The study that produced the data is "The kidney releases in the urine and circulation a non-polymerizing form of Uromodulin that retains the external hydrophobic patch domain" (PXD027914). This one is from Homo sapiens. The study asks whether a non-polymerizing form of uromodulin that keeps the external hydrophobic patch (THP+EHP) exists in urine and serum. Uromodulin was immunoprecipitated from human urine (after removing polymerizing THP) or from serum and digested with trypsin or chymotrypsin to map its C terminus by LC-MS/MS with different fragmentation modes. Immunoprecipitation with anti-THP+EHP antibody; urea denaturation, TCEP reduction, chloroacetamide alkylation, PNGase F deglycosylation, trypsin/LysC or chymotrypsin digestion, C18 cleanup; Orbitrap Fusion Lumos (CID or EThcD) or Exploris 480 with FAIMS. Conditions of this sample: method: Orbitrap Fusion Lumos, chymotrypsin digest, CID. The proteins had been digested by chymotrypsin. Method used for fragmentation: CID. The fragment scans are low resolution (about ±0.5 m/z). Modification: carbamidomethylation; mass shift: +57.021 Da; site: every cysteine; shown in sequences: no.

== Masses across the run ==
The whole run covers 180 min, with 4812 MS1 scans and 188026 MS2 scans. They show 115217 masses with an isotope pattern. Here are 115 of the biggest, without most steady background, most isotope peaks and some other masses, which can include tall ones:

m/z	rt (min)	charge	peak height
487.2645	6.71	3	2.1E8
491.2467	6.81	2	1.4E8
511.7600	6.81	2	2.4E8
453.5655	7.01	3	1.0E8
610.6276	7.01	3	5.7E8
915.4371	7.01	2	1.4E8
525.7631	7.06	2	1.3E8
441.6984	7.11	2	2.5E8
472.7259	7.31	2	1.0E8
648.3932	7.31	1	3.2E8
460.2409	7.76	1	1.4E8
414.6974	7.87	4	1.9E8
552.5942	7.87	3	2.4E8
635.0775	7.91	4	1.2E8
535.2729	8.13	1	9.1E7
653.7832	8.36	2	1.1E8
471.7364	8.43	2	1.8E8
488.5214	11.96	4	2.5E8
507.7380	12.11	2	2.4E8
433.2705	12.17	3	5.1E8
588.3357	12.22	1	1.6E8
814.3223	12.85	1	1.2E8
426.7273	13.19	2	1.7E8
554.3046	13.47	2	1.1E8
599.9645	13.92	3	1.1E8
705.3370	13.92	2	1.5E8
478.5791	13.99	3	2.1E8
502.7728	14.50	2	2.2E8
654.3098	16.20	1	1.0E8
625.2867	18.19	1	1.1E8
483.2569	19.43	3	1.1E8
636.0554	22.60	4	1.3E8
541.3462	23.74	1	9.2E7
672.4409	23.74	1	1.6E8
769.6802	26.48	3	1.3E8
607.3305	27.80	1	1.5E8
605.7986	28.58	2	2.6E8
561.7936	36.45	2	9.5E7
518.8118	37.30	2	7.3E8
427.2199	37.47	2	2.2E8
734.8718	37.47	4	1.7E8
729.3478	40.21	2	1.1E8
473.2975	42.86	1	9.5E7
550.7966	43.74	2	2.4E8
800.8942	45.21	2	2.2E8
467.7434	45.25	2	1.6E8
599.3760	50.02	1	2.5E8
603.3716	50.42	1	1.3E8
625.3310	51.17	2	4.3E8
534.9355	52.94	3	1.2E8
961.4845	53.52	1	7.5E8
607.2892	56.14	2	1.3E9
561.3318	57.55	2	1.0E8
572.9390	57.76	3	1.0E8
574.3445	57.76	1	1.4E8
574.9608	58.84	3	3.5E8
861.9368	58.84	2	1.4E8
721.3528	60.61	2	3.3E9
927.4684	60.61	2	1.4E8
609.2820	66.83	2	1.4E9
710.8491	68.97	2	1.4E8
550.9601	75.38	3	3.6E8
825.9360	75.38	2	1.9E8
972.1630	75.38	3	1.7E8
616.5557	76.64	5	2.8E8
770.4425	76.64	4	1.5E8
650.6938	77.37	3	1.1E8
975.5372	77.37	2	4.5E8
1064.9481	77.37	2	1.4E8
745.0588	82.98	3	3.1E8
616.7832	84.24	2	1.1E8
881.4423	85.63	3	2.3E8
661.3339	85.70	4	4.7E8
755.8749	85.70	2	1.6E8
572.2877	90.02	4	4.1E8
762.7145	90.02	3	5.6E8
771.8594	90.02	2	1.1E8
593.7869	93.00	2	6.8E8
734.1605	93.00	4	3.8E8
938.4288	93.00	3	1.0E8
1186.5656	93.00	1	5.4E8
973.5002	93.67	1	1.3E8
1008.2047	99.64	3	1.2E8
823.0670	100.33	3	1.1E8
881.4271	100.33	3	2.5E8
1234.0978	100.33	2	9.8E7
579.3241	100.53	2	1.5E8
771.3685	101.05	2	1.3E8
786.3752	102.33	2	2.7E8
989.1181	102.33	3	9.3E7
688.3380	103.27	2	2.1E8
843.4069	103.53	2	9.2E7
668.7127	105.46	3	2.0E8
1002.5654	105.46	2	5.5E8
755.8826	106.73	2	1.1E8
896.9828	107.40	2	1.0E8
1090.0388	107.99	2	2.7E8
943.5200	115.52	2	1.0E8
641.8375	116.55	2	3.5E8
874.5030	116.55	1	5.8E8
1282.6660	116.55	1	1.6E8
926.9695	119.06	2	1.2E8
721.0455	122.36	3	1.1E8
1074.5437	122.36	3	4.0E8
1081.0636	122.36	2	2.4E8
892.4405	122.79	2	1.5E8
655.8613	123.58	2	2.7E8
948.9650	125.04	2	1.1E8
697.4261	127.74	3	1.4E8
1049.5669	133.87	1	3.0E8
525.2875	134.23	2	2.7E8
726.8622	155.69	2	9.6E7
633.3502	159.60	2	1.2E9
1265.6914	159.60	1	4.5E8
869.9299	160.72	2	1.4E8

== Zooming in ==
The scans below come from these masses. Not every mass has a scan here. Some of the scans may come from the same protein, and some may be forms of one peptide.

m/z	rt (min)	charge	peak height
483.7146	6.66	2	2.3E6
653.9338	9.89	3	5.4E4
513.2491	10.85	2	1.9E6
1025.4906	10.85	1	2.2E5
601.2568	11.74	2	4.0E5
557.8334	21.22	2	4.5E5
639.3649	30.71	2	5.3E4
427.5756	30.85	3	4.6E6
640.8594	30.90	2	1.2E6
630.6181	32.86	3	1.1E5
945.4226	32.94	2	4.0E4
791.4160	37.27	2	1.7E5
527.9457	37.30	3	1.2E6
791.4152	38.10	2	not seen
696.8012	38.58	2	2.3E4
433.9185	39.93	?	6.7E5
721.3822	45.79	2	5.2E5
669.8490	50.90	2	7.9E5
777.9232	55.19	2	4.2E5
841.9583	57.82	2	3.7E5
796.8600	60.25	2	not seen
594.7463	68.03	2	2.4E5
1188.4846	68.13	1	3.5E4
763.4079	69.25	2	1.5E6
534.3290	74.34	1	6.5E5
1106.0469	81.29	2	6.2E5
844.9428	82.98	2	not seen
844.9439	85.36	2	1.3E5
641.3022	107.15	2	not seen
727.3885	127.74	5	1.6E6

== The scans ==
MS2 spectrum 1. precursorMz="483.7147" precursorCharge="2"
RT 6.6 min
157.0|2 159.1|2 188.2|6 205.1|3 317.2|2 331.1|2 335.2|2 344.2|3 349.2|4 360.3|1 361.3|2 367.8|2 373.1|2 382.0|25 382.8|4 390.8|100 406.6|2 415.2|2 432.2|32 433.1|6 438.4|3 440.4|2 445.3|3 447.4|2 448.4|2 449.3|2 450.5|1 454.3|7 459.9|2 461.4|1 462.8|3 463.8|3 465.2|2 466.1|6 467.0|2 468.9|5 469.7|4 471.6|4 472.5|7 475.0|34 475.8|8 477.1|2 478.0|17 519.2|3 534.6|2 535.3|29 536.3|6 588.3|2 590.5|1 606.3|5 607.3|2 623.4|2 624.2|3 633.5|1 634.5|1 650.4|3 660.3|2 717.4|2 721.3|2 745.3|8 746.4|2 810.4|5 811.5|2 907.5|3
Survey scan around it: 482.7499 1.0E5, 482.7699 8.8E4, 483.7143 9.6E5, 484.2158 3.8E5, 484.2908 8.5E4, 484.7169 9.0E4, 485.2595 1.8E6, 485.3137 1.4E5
Sequences that fit:
* RCDSSRW | 99%
What each peak is:
- 205.1: y1
- 535.3: y4
- 650.4: y5
- 810.4: y6
- 432.2: b3
- 519.2: b4
- 606.3: b5
- 382.0: b6^2
- 188.2: y1-NH3
- 344.2: y2-NH3
- 415.2: b3-NH3
- 588.3: b5-H2O
- 745.3: b6-NH3
- 475.0: prec-H2O^2
- 433.1: b3 13C
- 536.3: y4 13C
- 607.3: b5 13C
- 746.4: b6-NH3 13C
- 811.5: y6 13C

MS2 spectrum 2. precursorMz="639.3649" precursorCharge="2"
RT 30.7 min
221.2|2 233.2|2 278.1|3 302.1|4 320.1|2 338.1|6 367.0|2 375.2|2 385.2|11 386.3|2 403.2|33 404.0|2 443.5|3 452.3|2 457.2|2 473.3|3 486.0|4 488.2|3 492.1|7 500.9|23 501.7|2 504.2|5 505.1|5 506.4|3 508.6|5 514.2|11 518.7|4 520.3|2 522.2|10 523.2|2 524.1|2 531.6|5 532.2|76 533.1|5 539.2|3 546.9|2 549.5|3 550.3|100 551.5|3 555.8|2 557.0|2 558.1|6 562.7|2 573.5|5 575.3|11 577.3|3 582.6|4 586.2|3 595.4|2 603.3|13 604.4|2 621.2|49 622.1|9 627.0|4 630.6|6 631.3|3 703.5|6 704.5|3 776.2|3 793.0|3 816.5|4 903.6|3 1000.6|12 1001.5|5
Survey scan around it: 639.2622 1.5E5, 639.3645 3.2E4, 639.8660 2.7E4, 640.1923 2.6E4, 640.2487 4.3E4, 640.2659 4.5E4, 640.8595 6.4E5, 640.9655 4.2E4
Sequences that fit:
* YNPSLKSRVTI | 70%
* YNPSLKSRISI | 25%
Another sequence also explains some of the peaks.
What each peak is (first sequence):
- 233.2: y2
- 816.5: y7
- 903.6: y8
- 1000.6: y9
- 500.9: y9^2
- 278.1: b2
- 375.2: b3
- 575.3: b5 or y5
- 1001.5: y9 13C

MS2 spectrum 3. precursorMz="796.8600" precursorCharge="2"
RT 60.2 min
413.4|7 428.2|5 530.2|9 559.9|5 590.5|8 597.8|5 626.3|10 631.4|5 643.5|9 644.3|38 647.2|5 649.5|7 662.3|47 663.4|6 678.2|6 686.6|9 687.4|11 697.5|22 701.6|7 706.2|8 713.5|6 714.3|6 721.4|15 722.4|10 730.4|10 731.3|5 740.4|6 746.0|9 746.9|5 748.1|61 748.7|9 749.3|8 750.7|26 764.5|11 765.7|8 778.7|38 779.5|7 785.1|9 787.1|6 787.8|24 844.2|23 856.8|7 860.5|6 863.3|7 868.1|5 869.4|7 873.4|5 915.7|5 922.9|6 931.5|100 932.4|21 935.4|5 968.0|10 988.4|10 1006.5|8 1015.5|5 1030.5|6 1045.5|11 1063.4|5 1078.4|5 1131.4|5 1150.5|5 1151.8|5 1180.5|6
Sequences that fit:
* SLTCTVSGGSISSSSY | 99%
What each peak is:
- 530.2: y5
- 643.5: y6
- 730.4: y7
- 844.2: y9
- 931.5: y10
- 1030.5: y11
- 662.3: b6
- 749.3: b7
- 863.3: b9
- 1063.4: b11
- 1150.5: b12
- 644.3: b6-H2O
- 1045.5: b11-H2O
- 721.4: a7
- 787.8: prec-H2O^2
- 663.4: b6 13C

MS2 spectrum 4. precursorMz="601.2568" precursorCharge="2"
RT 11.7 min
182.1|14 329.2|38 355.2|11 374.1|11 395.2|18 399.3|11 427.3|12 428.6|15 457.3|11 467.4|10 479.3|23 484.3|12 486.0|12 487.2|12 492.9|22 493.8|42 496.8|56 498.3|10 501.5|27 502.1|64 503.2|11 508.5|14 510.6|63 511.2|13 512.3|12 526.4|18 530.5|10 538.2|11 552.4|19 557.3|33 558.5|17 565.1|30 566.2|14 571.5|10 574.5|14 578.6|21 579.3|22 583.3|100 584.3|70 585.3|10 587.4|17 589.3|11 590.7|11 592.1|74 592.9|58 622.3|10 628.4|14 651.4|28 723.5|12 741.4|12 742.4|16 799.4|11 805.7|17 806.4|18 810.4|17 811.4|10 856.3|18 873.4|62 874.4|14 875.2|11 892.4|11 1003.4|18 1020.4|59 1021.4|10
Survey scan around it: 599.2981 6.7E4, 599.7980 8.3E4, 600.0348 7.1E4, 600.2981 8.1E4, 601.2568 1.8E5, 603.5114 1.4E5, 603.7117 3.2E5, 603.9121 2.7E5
Sequences that fit:
* GGCQGNGNKFY | 99%
What each peak is:
- 182.1: y1
- 329.2: y2
- 457.3: y3
- 571.5: y4
- 628.4: y5
- 742.4: y6
- 799.4: y7
- 873.4: b9
- 1020.4: b10
- 856.3: b9-NH3
- 1003.4: b10-NH3
- 592.1: prec-H2O^2
- 874.4: b9 13C
- 1021.4: b10 13C

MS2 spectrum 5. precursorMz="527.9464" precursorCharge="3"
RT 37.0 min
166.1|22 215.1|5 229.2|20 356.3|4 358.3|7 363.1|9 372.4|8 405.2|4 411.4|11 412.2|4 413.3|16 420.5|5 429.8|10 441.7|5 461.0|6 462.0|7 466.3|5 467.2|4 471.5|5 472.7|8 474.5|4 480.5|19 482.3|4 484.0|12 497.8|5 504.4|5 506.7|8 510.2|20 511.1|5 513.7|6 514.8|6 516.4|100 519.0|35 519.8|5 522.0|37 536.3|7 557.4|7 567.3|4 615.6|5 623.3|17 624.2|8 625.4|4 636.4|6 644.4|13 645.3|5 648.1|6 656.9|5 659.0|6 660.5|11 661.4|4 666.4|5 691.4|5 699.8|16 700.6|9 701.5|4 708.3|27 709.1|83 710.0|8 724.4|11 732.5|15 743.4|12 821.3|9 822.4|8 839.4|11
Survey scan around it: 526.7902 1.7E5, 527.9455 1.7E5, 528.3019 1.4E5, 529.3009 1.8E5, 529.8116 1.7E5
Sequences that fit:
* SRVTISVDTSKNQF | 99%
What each peak is:
- 166.1: y1
- 536.3: y4
- 623.3: y5
- 724.4: y6
- 839.4: y7
- 557.4: b5
- 644.4: b6
- 743.4: b7
- 372.4: b7^2
- 429.8: b8^2
- 480.5: b9^2
- 709.1: b13^2
- 411.4: y7-H2O^2
- 522.0: prec-H2O^3
- 624.2: y5 13C
- 645.3: b6 13C

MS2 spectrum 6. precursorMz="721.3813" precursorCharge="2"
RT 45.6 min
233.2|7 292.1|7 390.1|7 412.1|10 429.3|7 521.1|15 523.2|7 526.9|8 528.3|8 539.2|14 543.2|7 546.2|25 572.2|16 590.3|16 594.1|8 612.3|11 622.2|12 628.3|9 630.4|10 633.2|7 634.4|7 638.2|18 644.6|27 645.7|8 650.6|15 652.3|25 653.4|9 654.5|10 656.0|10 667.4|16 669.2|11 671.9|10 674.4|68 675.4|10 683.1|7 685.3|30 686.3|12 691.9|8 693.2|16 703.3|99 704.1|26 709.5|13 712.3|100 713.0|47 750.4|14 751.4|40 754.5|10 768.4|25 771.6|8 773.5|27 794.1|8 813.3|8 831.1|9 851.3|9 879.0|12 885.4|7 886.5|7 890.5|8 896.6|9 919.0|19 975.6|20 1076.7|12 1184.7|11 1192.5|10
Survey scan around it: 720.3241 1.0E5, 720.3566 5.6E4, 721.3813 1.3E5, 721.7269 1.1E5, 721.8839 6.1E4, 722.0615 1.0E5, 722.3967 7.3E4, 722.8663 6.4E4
Sequences that fit:
* QESGPGLVKPSETL | 99%
What each peak is:
- 233.2: y2
- 546.2: y5
- 674.4: y6
- 773.5: y7
- 521.1: y10^2
- 1184.7: y12
- 669.2: b7
- 768.4: b8
- 896.6: b9
- 539.2: b6-NH3
- 652.3: b7-NH3
- 750.4: b8-H2O
- 751.4: b8-NH3
- 975.6: b10-H2O
- 1192.5: b12-NH3
- 712.3: prec-H2O^2
- 653.4: b7-NH3 13C
- 675.4: y6 13C

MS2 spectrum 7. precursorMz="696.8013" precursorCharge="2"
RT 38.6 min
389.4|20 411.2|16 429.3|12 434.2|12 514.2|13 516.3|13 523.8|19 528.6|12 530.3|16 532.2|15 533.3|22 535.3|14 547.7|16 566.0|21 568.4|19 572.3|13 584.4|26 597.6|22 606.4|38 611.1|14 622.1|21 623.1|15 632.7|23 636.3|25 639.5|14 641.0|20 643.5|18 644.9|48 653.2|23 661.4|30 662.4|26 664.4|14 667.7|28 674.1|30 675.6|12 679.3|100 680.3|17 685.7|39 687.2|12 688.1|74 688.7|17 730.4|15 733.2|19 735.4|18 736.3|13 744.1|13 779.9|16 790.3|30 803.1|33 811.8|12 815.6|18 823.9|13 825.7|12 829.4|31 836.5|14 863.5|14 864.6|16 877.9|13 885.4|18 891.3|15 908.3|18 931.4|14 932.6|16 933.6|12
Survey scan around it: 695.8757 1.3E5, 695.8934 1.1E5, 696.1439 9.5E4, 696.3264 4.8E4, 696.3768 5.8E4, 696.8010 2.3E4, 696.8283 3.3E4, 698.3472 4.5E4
Sequences that fit:
* TCTVSGGSISSSSY | 40%
What each peak is:
- 530.3: y5
- 643.5: y6
- 730.4: y7
- 931.4: y10
- 606.4: b6
- 863.5: b9
- 434.2: a4
- 688.1: prec-H2O^2

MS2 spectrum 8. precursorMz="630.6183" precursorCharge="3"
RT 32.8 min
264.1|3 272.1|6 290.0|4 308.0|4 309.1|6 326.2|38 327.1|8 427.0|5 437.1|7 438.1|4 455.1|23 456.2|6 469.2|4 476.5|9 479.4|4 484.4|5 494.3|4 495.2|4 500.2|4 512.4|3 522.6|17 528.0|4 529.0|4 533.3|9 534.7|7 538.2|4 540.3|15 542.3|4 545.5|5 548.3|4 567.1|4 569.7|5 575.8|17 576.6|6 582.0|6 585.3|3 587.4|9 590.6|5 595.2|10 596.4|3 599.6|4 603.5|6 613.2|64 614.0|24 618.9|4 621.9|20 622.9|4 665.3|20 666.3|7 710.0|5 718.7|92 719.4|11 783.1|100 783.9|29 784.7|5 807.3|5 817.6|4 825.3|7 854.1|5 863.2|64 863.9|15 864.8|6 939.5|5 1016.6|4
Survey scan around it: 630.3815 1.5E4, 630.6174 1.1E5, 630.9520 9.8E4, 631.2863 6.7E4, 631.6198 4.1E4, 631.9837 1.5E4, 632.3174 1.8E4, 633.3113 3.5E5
Sequences that fit:
* HQRTNTNVNCPIECF | 99%
What each peak is:
- 326.2: y2
- 455.1: y3
- 665.3: y5
- 825.3: y6
- 476.5: b8^2
- 533.3: b9^2
- 613.2: b10^2
- 718.7: b12^2
- 783.1: b13^2
- 522.6: b13^3
- 863.2: b14^2
- 575.8: b14^3
- 437.1: y3-H2O
- 807.3: y6-H2O
- 456.2: y3 13C
- 666.3: y5 13C

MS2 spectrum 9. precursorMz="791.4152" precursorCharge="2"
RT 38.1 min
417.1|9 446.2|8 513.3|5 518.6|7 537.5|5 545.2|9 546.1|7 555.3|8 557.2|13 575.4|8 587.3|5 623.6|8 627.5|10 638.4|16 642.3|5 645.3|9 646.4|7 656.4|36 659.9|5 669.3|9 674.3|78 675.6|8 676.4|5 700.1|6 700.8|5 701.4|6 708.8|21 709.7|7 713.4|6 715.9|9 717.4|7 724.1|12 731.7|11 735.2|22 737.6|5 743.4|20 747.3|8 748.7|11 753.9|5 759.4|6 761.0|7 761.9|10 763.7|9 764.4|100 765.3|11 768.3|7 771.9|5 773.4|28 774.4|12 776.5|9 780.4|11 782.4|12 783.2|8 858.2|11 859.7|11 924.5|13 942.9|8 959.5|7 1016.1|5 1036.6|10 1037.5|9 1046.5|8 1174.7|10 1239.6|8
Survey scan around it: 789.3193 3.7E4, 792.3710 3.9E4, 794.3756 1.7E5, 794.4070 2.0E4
The same neutral mass as scan 5, at another charge. Recurring here: scan 5's b5, b7 and y6.
Sequences that fit:
* SRVTISVDTSKNQF | 98%
What each peak is:
- 724.1: y6
- 513.3: y9^2
- 1239.6: y11
- 557.2: b5
- 743.4: b7
- 858.2: b8
- 959.5: b9
- 1046.5: b10
- 1174.7: b11
- 627.5: b6-NH3
- 782.4: prec-H2O^2

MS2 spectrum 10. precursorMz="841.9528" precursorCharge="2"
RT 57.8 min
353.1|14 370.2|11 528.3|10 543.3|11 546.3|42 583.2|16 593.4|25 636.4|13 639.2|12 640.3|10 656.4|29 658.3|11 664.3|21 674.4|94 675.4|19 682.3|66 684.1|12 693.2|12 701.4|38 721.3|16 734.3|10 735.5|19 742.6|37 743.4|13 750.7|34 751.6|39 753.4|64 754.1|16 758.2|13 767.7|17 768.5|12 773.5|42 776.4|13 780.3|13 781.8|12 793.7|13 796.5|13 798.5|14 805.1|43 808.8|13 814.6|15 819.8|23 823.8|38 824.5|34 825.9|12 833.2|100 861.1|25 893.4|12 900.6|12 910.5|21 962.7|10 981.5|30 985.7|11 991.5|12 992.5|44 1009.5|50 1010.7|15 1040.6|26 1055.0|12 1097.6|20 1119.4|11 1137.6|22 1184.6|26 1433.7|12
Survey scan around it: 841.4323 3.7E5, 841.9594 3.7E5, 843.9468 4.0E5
Relative to scan 6, this peptide measures about 241.14 Da heavier. The peaks in common include scan 6's y5, y6, y7 and y12. Shifted by that mass: that scan's b7 to 910.5 (b9 here), b8 to 1009.5 (b10 here), b9 to 1137.6 (b11 here).
Sequences that fit:
* QLQESGPGLVKPSETL | 99%
What each peak is:
- 546.3: y5
- 674.4: y6
- 773.5: y7
- 1040.6: y10
- 1097.6: y11
- 1184.6: y12
- 721.3: y14^2
- 370.2: b3
- 910.5: b9
- 1009.5: b10
- 1137.6: b11
- 528.3: y5-H2O
- 656.4: y6-H2O
- 353.1: b3-NH3
- 780.3: b8-NH3
- 893.4: b9-NH3
- 991.5: b10-H2O
- 1433.7: b14-NH3
- 833.2: prec-H2O^2
- 675.4: y6 13C
- 1010.7: b10 13C

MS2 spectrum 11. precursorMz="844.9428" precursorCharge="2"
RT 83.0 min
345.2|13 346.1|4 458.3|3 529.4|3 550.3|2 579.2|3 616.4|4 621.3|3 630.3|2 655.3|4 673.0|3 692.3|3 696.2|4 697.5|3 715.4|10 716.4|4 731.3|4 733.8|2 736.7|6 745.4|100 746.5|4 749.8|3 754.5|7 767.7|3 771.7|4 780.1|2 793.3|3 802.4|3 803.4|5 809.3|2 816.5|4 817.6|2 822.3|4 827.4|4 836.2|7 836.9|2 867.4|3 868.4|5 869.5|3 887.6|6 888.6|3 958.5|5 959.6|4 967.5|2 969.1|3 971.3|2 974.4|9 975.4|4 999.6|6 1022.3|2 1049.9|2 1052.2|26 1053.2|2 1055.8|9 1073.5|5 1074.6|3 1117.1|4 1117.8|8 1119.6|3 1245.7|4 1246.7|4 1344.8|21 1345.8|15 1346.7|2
Sequences that fit:
* SLKLSSVTAADTAVYY | 99%
What each peak is:
- 345.2: y2
- 731.3: y6
- 802.4: y7
- 974.4: y9
- 745.4: y14^2
- 529.4: b5
- 715.4: b7
- 816.5: b8
- 887.6: b9
- 958.5: b10
- 1245.7: b13
- 1344.8: b14
- 697.5: b7-H2O
- 716.4: b7 13C
- 817.6: b8 13C
- 888.6: b9 13C
- 975.4: y9 13C
- 1345.8: b14 13C

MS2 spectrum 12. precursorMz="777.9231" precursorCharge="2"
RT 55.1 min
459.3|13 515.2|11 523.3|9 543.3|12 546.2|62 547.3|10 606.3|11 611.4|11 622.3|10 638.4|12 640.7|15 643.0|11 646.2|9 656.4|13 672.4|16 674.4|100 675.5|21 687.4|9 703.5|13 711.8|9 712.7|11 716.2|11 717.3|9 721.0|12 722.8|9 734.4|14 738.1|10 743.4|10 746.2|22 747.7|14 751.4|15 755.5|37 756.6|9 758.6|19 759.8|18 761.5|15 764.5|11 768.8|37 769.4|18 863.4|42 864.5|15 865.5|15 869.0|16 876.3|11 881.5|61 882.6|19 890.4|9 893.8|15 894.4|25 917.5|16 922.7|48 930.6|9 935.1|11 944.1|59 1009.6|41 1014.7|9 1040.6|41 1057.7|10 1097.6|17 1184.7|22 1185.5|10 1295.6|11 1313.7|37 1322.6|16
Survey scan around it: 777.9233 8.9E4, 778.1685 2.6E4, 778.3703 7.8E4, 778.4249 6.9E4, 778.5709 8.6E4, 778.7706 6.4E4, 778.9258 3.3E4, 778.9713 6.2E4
Compared with scan 6, this peptide measures about 113.08 Da heavier. Shared peaks include scan 6's y5, y6 and y12. Moved by the same mass: scan 6's b8 to 881.5 (b9 here), b9 to 1009.6 (b10 here).
Sequences that fit:
* LQESGPGLVKPSETL | 99%
What each peak is:
- 546.2: y5
- 674.4: y6
- 1040.6: y10
- 1097.6: y11
- 1184.7: y12
- 1313.7: y13
- 515.2: b5
- 881.5: b9
- 1009.6: b10
- 768.8: prec-H2O^2
- 547.3: y5 13C
- 675.5: y6 13C
- 882.6: b9 13C
- 1185.5: y12 13C

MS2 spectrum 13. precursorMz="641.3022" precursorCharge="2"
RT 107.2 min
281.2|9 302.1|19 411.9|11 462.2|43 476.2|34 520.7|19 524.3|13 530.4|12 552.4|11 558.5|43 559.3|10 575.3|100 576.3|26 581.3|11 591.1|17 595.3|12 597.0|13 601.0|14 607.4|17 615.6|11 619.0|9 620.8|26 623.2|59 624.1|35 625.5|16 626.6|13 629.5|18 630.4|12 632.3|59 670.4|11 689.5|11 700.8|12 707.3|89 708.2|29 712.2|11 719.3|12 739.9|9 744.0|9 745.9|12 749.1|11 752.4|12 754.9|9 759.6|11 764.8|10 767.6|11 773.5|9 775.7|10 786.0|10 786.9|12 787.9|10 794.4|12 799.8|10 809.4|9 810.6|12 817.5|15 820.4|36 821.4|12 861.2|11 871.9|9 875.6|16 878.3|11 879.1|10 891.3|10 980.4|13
Sequences that fit:
* YNLAIGSTCPW | 99%
What each peak is:
- 302.1: y2
- 707.3: y6
- 820.4: y7
- 891.3: y8
- 575.3: b5
- 719.3: b7
- 980.4: b9
- 462.2: y3 or b4
- 576.3: b5 13C
- 708.2: y6 13C
- 821.4: y7 13C

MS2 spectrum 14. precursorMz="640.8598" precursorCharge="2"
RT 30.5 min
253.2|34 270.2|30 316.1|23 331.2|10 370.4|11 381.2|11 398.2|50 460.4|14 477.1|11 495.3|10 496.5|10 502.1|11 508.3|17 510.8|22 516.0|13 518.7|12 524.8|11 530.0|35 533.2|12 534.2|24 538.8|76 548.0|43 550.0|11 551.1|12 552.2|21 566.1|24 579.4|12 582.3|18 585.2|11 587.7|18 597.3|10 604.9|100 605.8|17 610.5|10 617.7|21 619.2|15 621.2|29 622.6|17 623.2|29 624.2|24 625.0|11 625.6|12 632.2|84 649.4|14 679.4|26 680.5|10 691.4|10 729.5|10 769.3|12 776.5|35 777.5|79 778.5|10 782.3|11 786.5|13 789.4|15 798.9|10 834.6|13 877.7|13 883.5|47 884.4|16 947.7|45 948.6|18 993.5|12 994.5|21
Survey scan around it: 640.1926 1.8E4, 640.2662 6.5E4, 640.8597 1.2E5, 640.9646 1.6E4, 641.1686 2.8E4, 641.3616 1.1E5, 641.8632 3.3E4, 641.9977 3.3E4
Sequences that fit:
* IRQPPGKGLEW | 99%
What each peak is:
- 786.5: y7
- 883.5: y8
- 270.2: b2
- 398.2: b3
- 495.3: b4
- 649.4: b6
- 777.5: b7
- 834.6: b8
- 947.7: b9
- 538.8: b10^2
- 316.1: y2-H2O
- 994.5: y9-NH3
- 253.2: b2-NH3
- 381.2: b3-NH3
- 370.4: a3
- 632.2: prec-H2O^2
- 778.5: b7 13C
- 884.4: y8 13C
- 948.6: b9 13C

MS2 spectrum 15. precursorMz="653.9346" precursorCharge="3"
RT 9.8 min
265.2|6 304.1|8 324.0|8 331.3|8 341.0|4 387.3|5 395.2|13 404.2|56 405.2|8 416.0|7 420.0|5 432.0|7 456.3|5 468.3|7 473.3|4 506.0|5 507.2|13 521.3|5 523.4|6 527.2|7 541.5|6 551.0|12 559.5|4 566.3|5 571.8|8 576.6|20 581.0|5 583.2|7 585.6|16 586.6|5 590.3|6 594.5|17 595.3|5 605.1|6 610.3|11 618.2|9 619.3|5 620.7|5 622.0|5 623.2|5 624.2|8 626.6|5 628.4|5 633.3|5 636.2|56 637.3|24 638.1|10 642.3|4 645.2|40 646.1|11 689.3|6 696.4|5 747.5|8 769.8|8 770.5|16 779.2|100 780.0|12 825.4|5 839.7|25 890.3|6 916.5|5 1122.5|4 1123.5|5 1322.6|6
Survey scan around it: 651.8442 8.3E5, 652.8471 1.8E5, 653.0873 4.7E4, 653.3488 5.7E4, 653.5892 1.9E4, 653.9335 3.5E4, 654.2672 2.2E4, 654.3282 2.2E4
Sequences that fit:
* KCDPHEATCYDDGKTY | 99%
What each peak is:
- 468.3: y4
- 583.2: y5
- 1122.5: y9
- 1322.6: y11
- 779.2: y13^2
- 916.5: y15^2
- 404.2: b3
- 689.3: b11^2
- 839.7: b14^2
- 265.2: y2-H2O
- 566.3: y5-NH3
- 769.8: y13-H2O^2
- 610.3: a5
- 405.2: b3 13C

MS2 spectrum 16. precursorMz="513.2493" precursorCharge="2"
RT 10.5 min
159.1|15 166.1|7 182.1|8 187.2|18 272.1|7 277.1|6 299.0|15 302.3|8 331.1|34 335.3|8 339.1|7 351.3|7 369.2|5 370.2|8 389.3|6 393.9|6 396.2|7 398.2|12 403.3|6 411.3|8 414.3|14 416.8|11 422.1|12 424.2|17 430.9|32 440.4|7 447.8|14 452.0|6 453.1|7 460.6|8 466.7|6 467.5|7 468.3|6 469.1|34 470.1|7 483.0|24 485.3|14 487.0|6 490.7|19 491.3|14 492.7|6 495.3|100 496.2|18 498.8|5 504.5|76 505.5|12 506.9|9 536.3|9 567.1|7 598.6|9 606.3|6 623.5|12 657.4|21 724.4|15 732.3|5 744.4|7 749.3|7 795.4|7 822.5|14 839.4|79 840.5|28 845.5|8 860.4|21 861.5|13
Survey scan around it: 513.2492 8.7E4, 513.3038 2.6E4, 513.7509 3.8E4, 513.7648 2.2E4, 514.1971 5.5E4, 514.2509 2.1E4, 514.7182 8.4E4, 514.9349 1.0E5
Relative to scan 9, this peptide measures about 556.33 Da lighter. Shared peaks include scan 9's y6. Shifted by that mass: that scan's b7 to 187.2 (b2 here), b8 to 302.3 (b3 here), b9 to 403.3 (b4 here).
Sequences that fit:
* SVDTSKNQF | 99%
What each peak is:
- 166.1: y1
- 536.3: y4
- 623.5: y5
- 724.4: y6
- 839.4: y7
- 187.2: b2
- 302.3: b3
- 403.3: b4
- 732.3: b7
- 860.4: b8
- 430.9: b8^2
- 277.1: y2-NH3
- 606.3: y5-NH3
- 159.1: a2
- 504.5: prec-H2O^2
- 840.5: y7 13C
- 861.5: b8 13C

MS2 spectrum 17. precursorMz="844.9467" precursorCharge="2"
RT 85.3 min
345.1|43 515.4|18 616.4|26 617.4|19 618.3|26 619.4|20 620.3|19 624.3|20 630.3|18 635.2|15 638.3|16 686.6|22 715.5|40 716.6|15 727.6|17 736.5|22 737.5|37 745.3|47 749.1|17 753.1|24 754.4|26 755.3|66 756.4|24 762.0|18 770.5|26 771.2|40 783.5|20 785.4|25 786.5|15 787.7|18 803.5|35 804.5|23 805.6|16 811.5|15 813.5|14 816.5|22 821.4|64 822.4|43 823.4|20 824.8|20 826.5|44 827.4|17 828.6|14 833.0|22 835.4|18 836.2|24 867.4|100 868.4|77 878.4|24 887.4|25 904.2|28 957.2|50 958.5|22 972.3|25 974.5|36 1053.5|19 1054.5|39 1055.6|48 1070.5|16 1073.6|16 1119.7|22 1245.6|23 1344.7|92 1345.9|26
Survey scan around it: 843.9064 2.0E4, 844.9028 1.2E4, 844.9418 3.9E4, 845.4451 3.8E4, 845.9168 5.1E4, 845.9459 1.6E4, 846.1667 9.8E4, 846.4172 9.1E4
The same precursor as scan 11, but 2 min later. Shared peaks include scan 11's b7, b8, b9, b10, b13, b14, y2 and y9.
Sequences that fit:
* SLKLSSVTAADTAVYY | 90%
What each peak is:
- 345.1: y2
- 974.5: y9
- 715.5: b7
- 816.5: b8
- 887.4: b9
- 958.5: b10
- 1245.6: b13
- 1344.7: b14
- 1055.6: b11-H2O
- 616.4: b6 or y5
- 1073.6: b11 or y10
- 836.2: prec-H2O^2
- 716.6: b7 13C
- 1345.9: b14 13C

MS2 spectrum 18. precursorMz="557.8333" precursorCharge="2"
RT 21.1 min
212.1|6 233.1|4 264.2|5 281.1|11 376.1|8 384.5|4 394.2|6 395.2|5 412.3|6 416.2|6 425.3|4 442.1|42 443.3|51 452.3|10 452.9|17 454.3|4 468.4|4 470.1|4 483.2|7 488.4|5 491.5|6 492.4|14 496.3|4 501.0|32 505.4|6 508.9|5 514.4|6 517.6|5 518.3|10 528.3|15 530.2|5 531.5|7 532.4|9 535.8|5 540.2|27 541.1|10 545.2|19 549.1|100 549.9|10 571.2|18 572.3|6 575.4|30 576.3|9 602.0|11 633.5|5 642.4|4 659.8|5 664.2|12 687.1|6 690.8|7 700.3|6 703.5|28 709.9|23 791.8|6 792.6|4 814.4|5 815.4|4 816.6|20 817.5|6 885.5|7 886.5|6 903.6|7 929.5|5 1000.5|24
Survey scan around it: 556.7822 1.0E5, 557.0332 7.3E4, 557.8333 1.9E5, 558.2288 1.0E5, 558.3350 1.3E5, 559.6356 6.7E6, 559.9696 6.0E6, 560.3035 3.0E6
Sequences that fit:
* NPSLKSRISI | 45%
* NPSLKSRVTI | 40%
Another sequence also explains some of the peaks.
What each peak is (first sequence):
- 488.4: y4
- 575.4: y5
- 703.5: y6
- 816.6: y7
- 903.6: y8
- 452.3: y8^2
- 1000.5: y9
- 501.0: y9^2
- 212.1: b2
- 412.3: b4
- 540.2: b5
- 443.3: y8-H2O^2
- 281.1: b3-H2O
- 394.2: b4-H2O
- 549.1: prec-H2O^2
- 541.1: b5 13C
- 576.3: y5 13C
- 817.5: y7 13C

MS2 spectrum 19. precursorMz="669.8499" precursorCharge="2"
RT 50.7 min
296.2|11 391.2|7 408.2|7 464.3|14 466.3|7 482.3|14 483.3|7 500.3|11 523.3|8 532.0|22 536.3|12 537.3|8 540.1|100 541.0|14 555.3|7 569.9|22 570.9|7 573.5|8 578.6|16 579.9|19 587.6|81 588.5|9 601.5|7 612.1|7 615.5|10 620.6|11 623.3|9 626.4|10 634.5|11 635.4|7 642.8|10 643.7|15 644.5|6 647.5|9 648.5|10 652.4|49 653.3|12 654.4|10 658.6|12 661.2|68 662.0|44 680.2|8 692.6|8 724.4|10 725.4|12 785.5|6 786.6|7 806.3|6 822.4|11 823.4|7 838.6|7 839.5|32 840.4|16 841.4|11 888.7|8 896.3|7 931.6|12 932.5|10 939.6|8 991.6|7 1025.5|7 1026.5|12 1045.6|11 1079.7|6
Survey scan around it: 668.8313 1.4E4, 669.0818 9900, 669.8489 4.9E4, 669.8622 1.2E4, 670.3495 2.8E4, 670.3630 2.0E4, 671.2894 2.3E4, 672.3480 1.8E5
Relative to scan 9, the neutral mass is about 243.13 Da lighter. The peaks in common include scan 9's y6. Shifted by that mass: that scan's b7 to 500.3 (b5 here), b8 to 615.5 (b6 here), b11 to 931.6 (b9 here).
Sequences that fit:
* VTISVDTSKNQF | 99%
What each peak is:
- 408.2: y3
- 536.3: y4
- 623.3: y5
- 724.4: y6
- 839.5: y7
- 1025.5: y9
- 569.9: y10^2
- 620.6: y11^2
- 500.3: b5
- 615.5: b6
- 931.6: b9
- 466.3: b9^2
- 1045.6: b10
- 523.3: b10^2
- 587.6: b11^2
- 391.2: y3-NH3
- 822.4: y7-NH3
- 296.2: b3-H2O
- 482.3: b5-H2O
- 785.5: b8-H2O
- 661.2: prec-H2O^2
- 823.4: y7-NH3 13C
- 840.4: y7 13C

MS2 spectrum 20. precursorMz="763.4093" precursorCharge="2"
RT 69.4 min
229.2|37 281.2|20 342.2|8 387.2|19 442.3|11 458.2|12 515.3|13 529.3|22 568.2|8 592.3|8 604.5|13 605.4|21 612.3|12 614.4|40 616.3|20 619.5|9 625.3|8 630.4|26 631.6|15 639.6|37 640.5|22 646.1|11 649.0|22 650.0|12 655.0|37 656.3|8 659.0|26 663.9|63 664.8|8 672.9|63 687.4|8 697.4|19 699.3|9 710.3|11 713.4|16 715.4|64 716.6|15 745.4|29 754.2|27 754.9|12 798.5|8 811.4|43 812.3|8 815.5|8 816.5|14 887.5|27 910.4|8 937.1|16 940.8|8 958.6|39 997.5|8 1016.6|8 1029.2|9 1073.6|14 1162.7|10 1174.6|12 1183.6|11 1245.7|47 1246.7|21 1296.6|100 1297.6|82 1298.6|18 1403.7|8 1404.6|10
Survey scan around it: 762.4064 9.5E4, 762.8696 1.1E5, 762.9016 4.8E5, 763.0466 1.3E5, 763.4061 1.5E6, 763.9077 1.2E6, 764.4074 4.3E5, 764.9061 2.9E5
Compared with scan 11, this peptide measures about 163.07 Da lighter. Shared peaks include that scan's b5, b7, b8, b9, b10 and b13. Shifted by that mass: that scan's y6 to 568.2 (y5 here), y9 to 811.4 (y8 here).
Sequences that fit:
* SLKLSSVTAADTAVY | 99%
What each peak is:
- 281.2: y2
- 568.2: y5
- 710.3: y7
- 811.4: y8
- 910.4: y9
- 997.5: y10
- 442.3: b4
- 529.3: b5
- 616.3: b6
- 715.4: b7
- 816.5: b8
- 887.5: b9
- 958.6: b10
- 1073.6: b11
- 1174.6: b12
- 1245.7: b13
- 672.9: b14^2
- 697.4: b7-H2O
- 798.5: b8-H2O
- 687.4: a7
- 716.6: b7 13C
- 812.3: y8 13C
- 1246.7: b13 13C

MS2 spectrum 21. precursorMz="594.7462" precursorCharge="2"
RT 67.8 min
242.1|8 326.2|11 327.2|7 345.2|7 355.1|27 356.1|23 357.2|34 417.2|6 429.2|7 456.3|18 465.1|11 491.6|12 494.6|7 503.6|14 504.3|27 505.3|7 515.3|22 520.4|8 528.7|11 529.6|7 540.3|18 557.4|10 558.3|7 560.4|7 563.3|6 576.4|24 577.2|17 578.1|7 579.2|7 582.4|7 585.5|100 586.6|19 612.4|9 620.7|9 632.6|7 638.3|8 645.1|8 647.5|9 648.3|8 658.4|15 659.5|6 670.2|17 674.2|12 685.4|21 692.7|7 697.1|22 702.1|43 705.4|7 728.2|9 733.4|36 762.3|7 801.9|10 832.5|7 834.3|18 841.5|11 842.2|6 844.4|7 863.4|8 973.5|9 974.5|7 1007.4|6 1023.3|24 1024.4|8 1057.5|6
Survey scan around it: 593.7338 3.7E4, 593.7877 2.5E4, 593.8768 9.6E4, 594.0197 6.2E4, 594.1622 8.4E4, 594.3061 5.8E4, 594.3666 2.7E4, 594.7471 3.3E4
Sequences that fit:
* LGAICSCTCF | 99%
What each peak is:
- 326.2: y2
- 674.2: y5
- 834.3: y6
- 242.1: b3
- 355.1: b4
- 515.3: b5
- 762.3: b7
- 863.4: b8
- 1023.3: b9
- 1057.5: y9-H2O
- 585.5: prec-H2O^2
- 1024.4: b9 13C

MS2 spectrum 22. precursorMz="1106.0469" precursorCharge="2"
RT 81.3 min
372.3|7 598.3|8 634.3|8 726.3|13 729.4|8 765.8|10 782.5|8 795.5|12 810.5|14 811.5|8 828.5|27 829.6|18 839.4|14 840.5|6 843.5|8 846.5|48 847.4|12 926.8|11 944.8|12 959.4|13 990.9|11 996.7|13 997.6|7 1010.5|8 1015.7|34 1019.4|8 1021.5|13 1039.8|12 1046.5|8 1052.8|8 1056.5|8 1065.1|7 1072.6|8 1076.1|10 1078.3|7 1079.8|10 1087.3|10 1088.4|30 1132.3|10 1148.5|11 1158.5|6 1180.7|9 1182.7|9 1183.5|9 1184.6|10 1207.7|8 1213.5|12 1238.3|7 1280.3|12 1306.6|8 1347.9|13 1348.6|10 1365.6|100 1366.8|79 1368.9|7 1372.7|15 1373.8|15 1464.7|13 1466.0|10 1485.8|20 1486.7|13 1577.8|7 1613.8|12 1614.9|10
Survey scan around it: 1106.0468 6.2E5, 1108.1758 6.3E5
Sequences that fit:
* M(ox)ATSQVLVPSKDVLQGTEEY | 90%
What each peak is:
- 598.3: y5
- 726.3: y6
- 839.4: y7
- 1365.6: y12
- 1464.7: y13
- 1577.8: y14
- 634.3: b6
- 846.5: b8
- 1158.5: b11
- 1372.7: b13
- 1485.8: b14
- 1613.8: b15
- 1015.7: b19^2
- 1348.6: y12-NH3
- 729.4: b7-H2O
- 828.5: b8-H2O
- 829.6: b8-H2O 13C
- 840.5: y7 13C
- 847.4: b8 13C
- 1366.8: y12 13C
- 1373.8: b13 13C
- 1486.7: b14 13C
- 1614.9: b15 13C

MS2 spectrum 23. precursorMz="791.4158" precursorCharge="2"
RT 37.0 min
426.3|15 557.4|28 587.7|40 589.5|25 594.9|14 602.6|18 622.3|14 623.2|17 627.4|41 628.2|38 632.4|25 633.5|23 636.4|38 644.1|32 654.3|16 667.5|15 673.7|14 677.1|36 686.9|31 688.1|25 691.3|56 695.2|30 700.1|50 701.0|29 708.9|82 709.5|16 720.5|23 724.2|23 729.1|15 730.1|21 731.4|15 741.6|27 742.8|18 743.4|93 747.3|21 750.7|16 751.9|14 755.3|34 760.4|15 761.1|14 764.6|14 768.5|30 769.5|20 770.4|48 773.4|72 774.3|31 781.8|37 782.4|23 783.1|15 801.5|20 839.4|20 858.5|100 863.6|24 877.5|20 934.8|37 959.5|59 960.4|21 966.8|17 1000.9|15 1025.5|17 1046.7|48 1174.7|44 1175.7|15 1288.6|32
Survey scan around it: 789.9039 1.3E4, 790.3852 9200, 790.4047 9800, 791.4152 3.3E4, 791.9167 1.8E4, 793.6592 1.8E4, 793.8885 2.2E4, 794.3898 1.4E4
Same neutral mass as scan 5, at another charge and at about the same time. The peaks in common include that scan's b5, b6, b7, b13^2, y5, y6 and y7.
Sequences that fit:
* SRVTISVDTSKNQF | 99%
What each peak is:
- 623.2: y5
- 724.2: y6
- 839.4: y7
- 1025.5: y9
- 557.4: b5
- 644.1: b6
- 743.4: b7
- 858.5: b8
- 959.5: b9
- 1046.7: b10
- 1174.7: b11
- 1288.6: b12
- 708.9: b13^2
- 426.3: b4-H2O
- 627.4: b6-NH3
- 782.4: prec-H2O^2
- 960.4: b9 13C
- 1175.7: b11 13C

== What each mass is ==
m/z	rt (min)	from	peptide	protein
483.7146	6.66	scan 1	RCDSSRW	FN1
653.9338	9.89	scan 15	KCDPHEATCYDDGKTY	FN1
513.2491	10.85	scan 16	SVDTSKNQF	IGHV4-39 (or a close relative)
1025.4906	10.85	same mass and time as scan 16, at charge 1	SVDTSKNQF	IGHV4-39 (or a close relative)
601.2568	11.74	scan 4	GGCQGNGNKFY	AMBP
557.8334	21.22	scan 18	NPSLKSRISI (only a guess)	-
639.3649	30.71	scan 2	YNPSLKSRVTI (uncertain)	IGHV4-39 (or a close relative), if the peptide is right
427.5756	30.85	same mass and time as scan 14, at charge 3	IRQPPGKGLEW	IGHV4-39 (or a close relative)
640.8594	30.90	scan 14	IRQPPGKGLEW	IGHV4-39 (or a close relative)
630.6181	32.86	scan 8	HQRTNTNVNCPIECF	FN1
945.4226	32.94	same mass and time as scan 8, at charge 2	HQRTNTNVNCPIECF	FN1
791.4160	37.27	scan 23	SRVTISVDTSKNQF	IGHV4-39 (or a close relative)
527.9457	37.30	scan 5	SRVTISVDTSKNQF	IGHV4-39 (or a close relative)
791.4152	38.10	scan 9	SRVTISVDTSKNQF	IGHV4-39 (or a close relative)
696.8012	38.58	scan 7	TCTVSGGSISSSSY (only a guess)	IGHV4-39, if the peptide is right
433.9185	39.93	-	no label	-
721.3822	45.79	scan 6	QESGPGLVKPSETL	IGHV4-39 (or a close relative)
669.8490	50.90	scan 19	VTISVDTSKNQF	IGHV4-39 (or a close relative)
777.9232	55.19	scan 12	LQESGPGLVKPSETL	IGHV4-39 (or a close relative)
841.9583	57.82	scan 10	QLQESGPGLVKPSETL	IGHV4-39 (or a close relative)
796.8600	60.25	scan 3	SLTCTVSGGSISSSSY	IGHV4-39
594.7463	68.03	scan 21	LGAICSCTCF	FN1
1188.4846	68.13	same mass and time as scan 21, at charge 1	LGAICSCTCF	FN1
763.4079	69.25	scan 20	SLKLSSVTAADTAVY	IGHV4-39 (or a close relative)
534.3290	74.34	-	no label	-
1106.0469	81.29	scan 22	M(ox)ATSQVLVPSKDVLQGTEEY	-
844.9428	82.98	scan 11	SLKLSSVTAADTAVYY	IGHV4-39 (or a close relative)
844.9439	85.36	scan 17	SLKLSSVTAADTAVYY	IGHV4-39 (or a close relative)
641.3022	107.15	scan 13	YNLAIGSTCPW	AMBP
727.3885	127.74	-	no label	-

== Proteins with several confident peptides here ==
- Scans 1, 8, 15 and 21: 4 peptides of Fibronectin (FN1, P02751). These scans cover residues 2335-2341, 2378-2393, 2404-2413 and 2449-2463 of its 2477 residues.
- Scans 3, 5, 6, 9, 10, 11, 12, 14, 16, 17, 19, 20 and 23: 10 peptides of Immunoglobulin heavy variable 4-39 (IGHV4-39, P01824). These scans cover residues 29-60, 65-75 and 93-122 of its 125 residues. 9 of the peptides could also come from a close relative. Scans 2 and 7 may belong here too.
- Scans 4 and 13: 2 peptides of Protein AMBP (AMBP, P02760). These scans cover residues 45-55 and 318-328 of its 352 residues.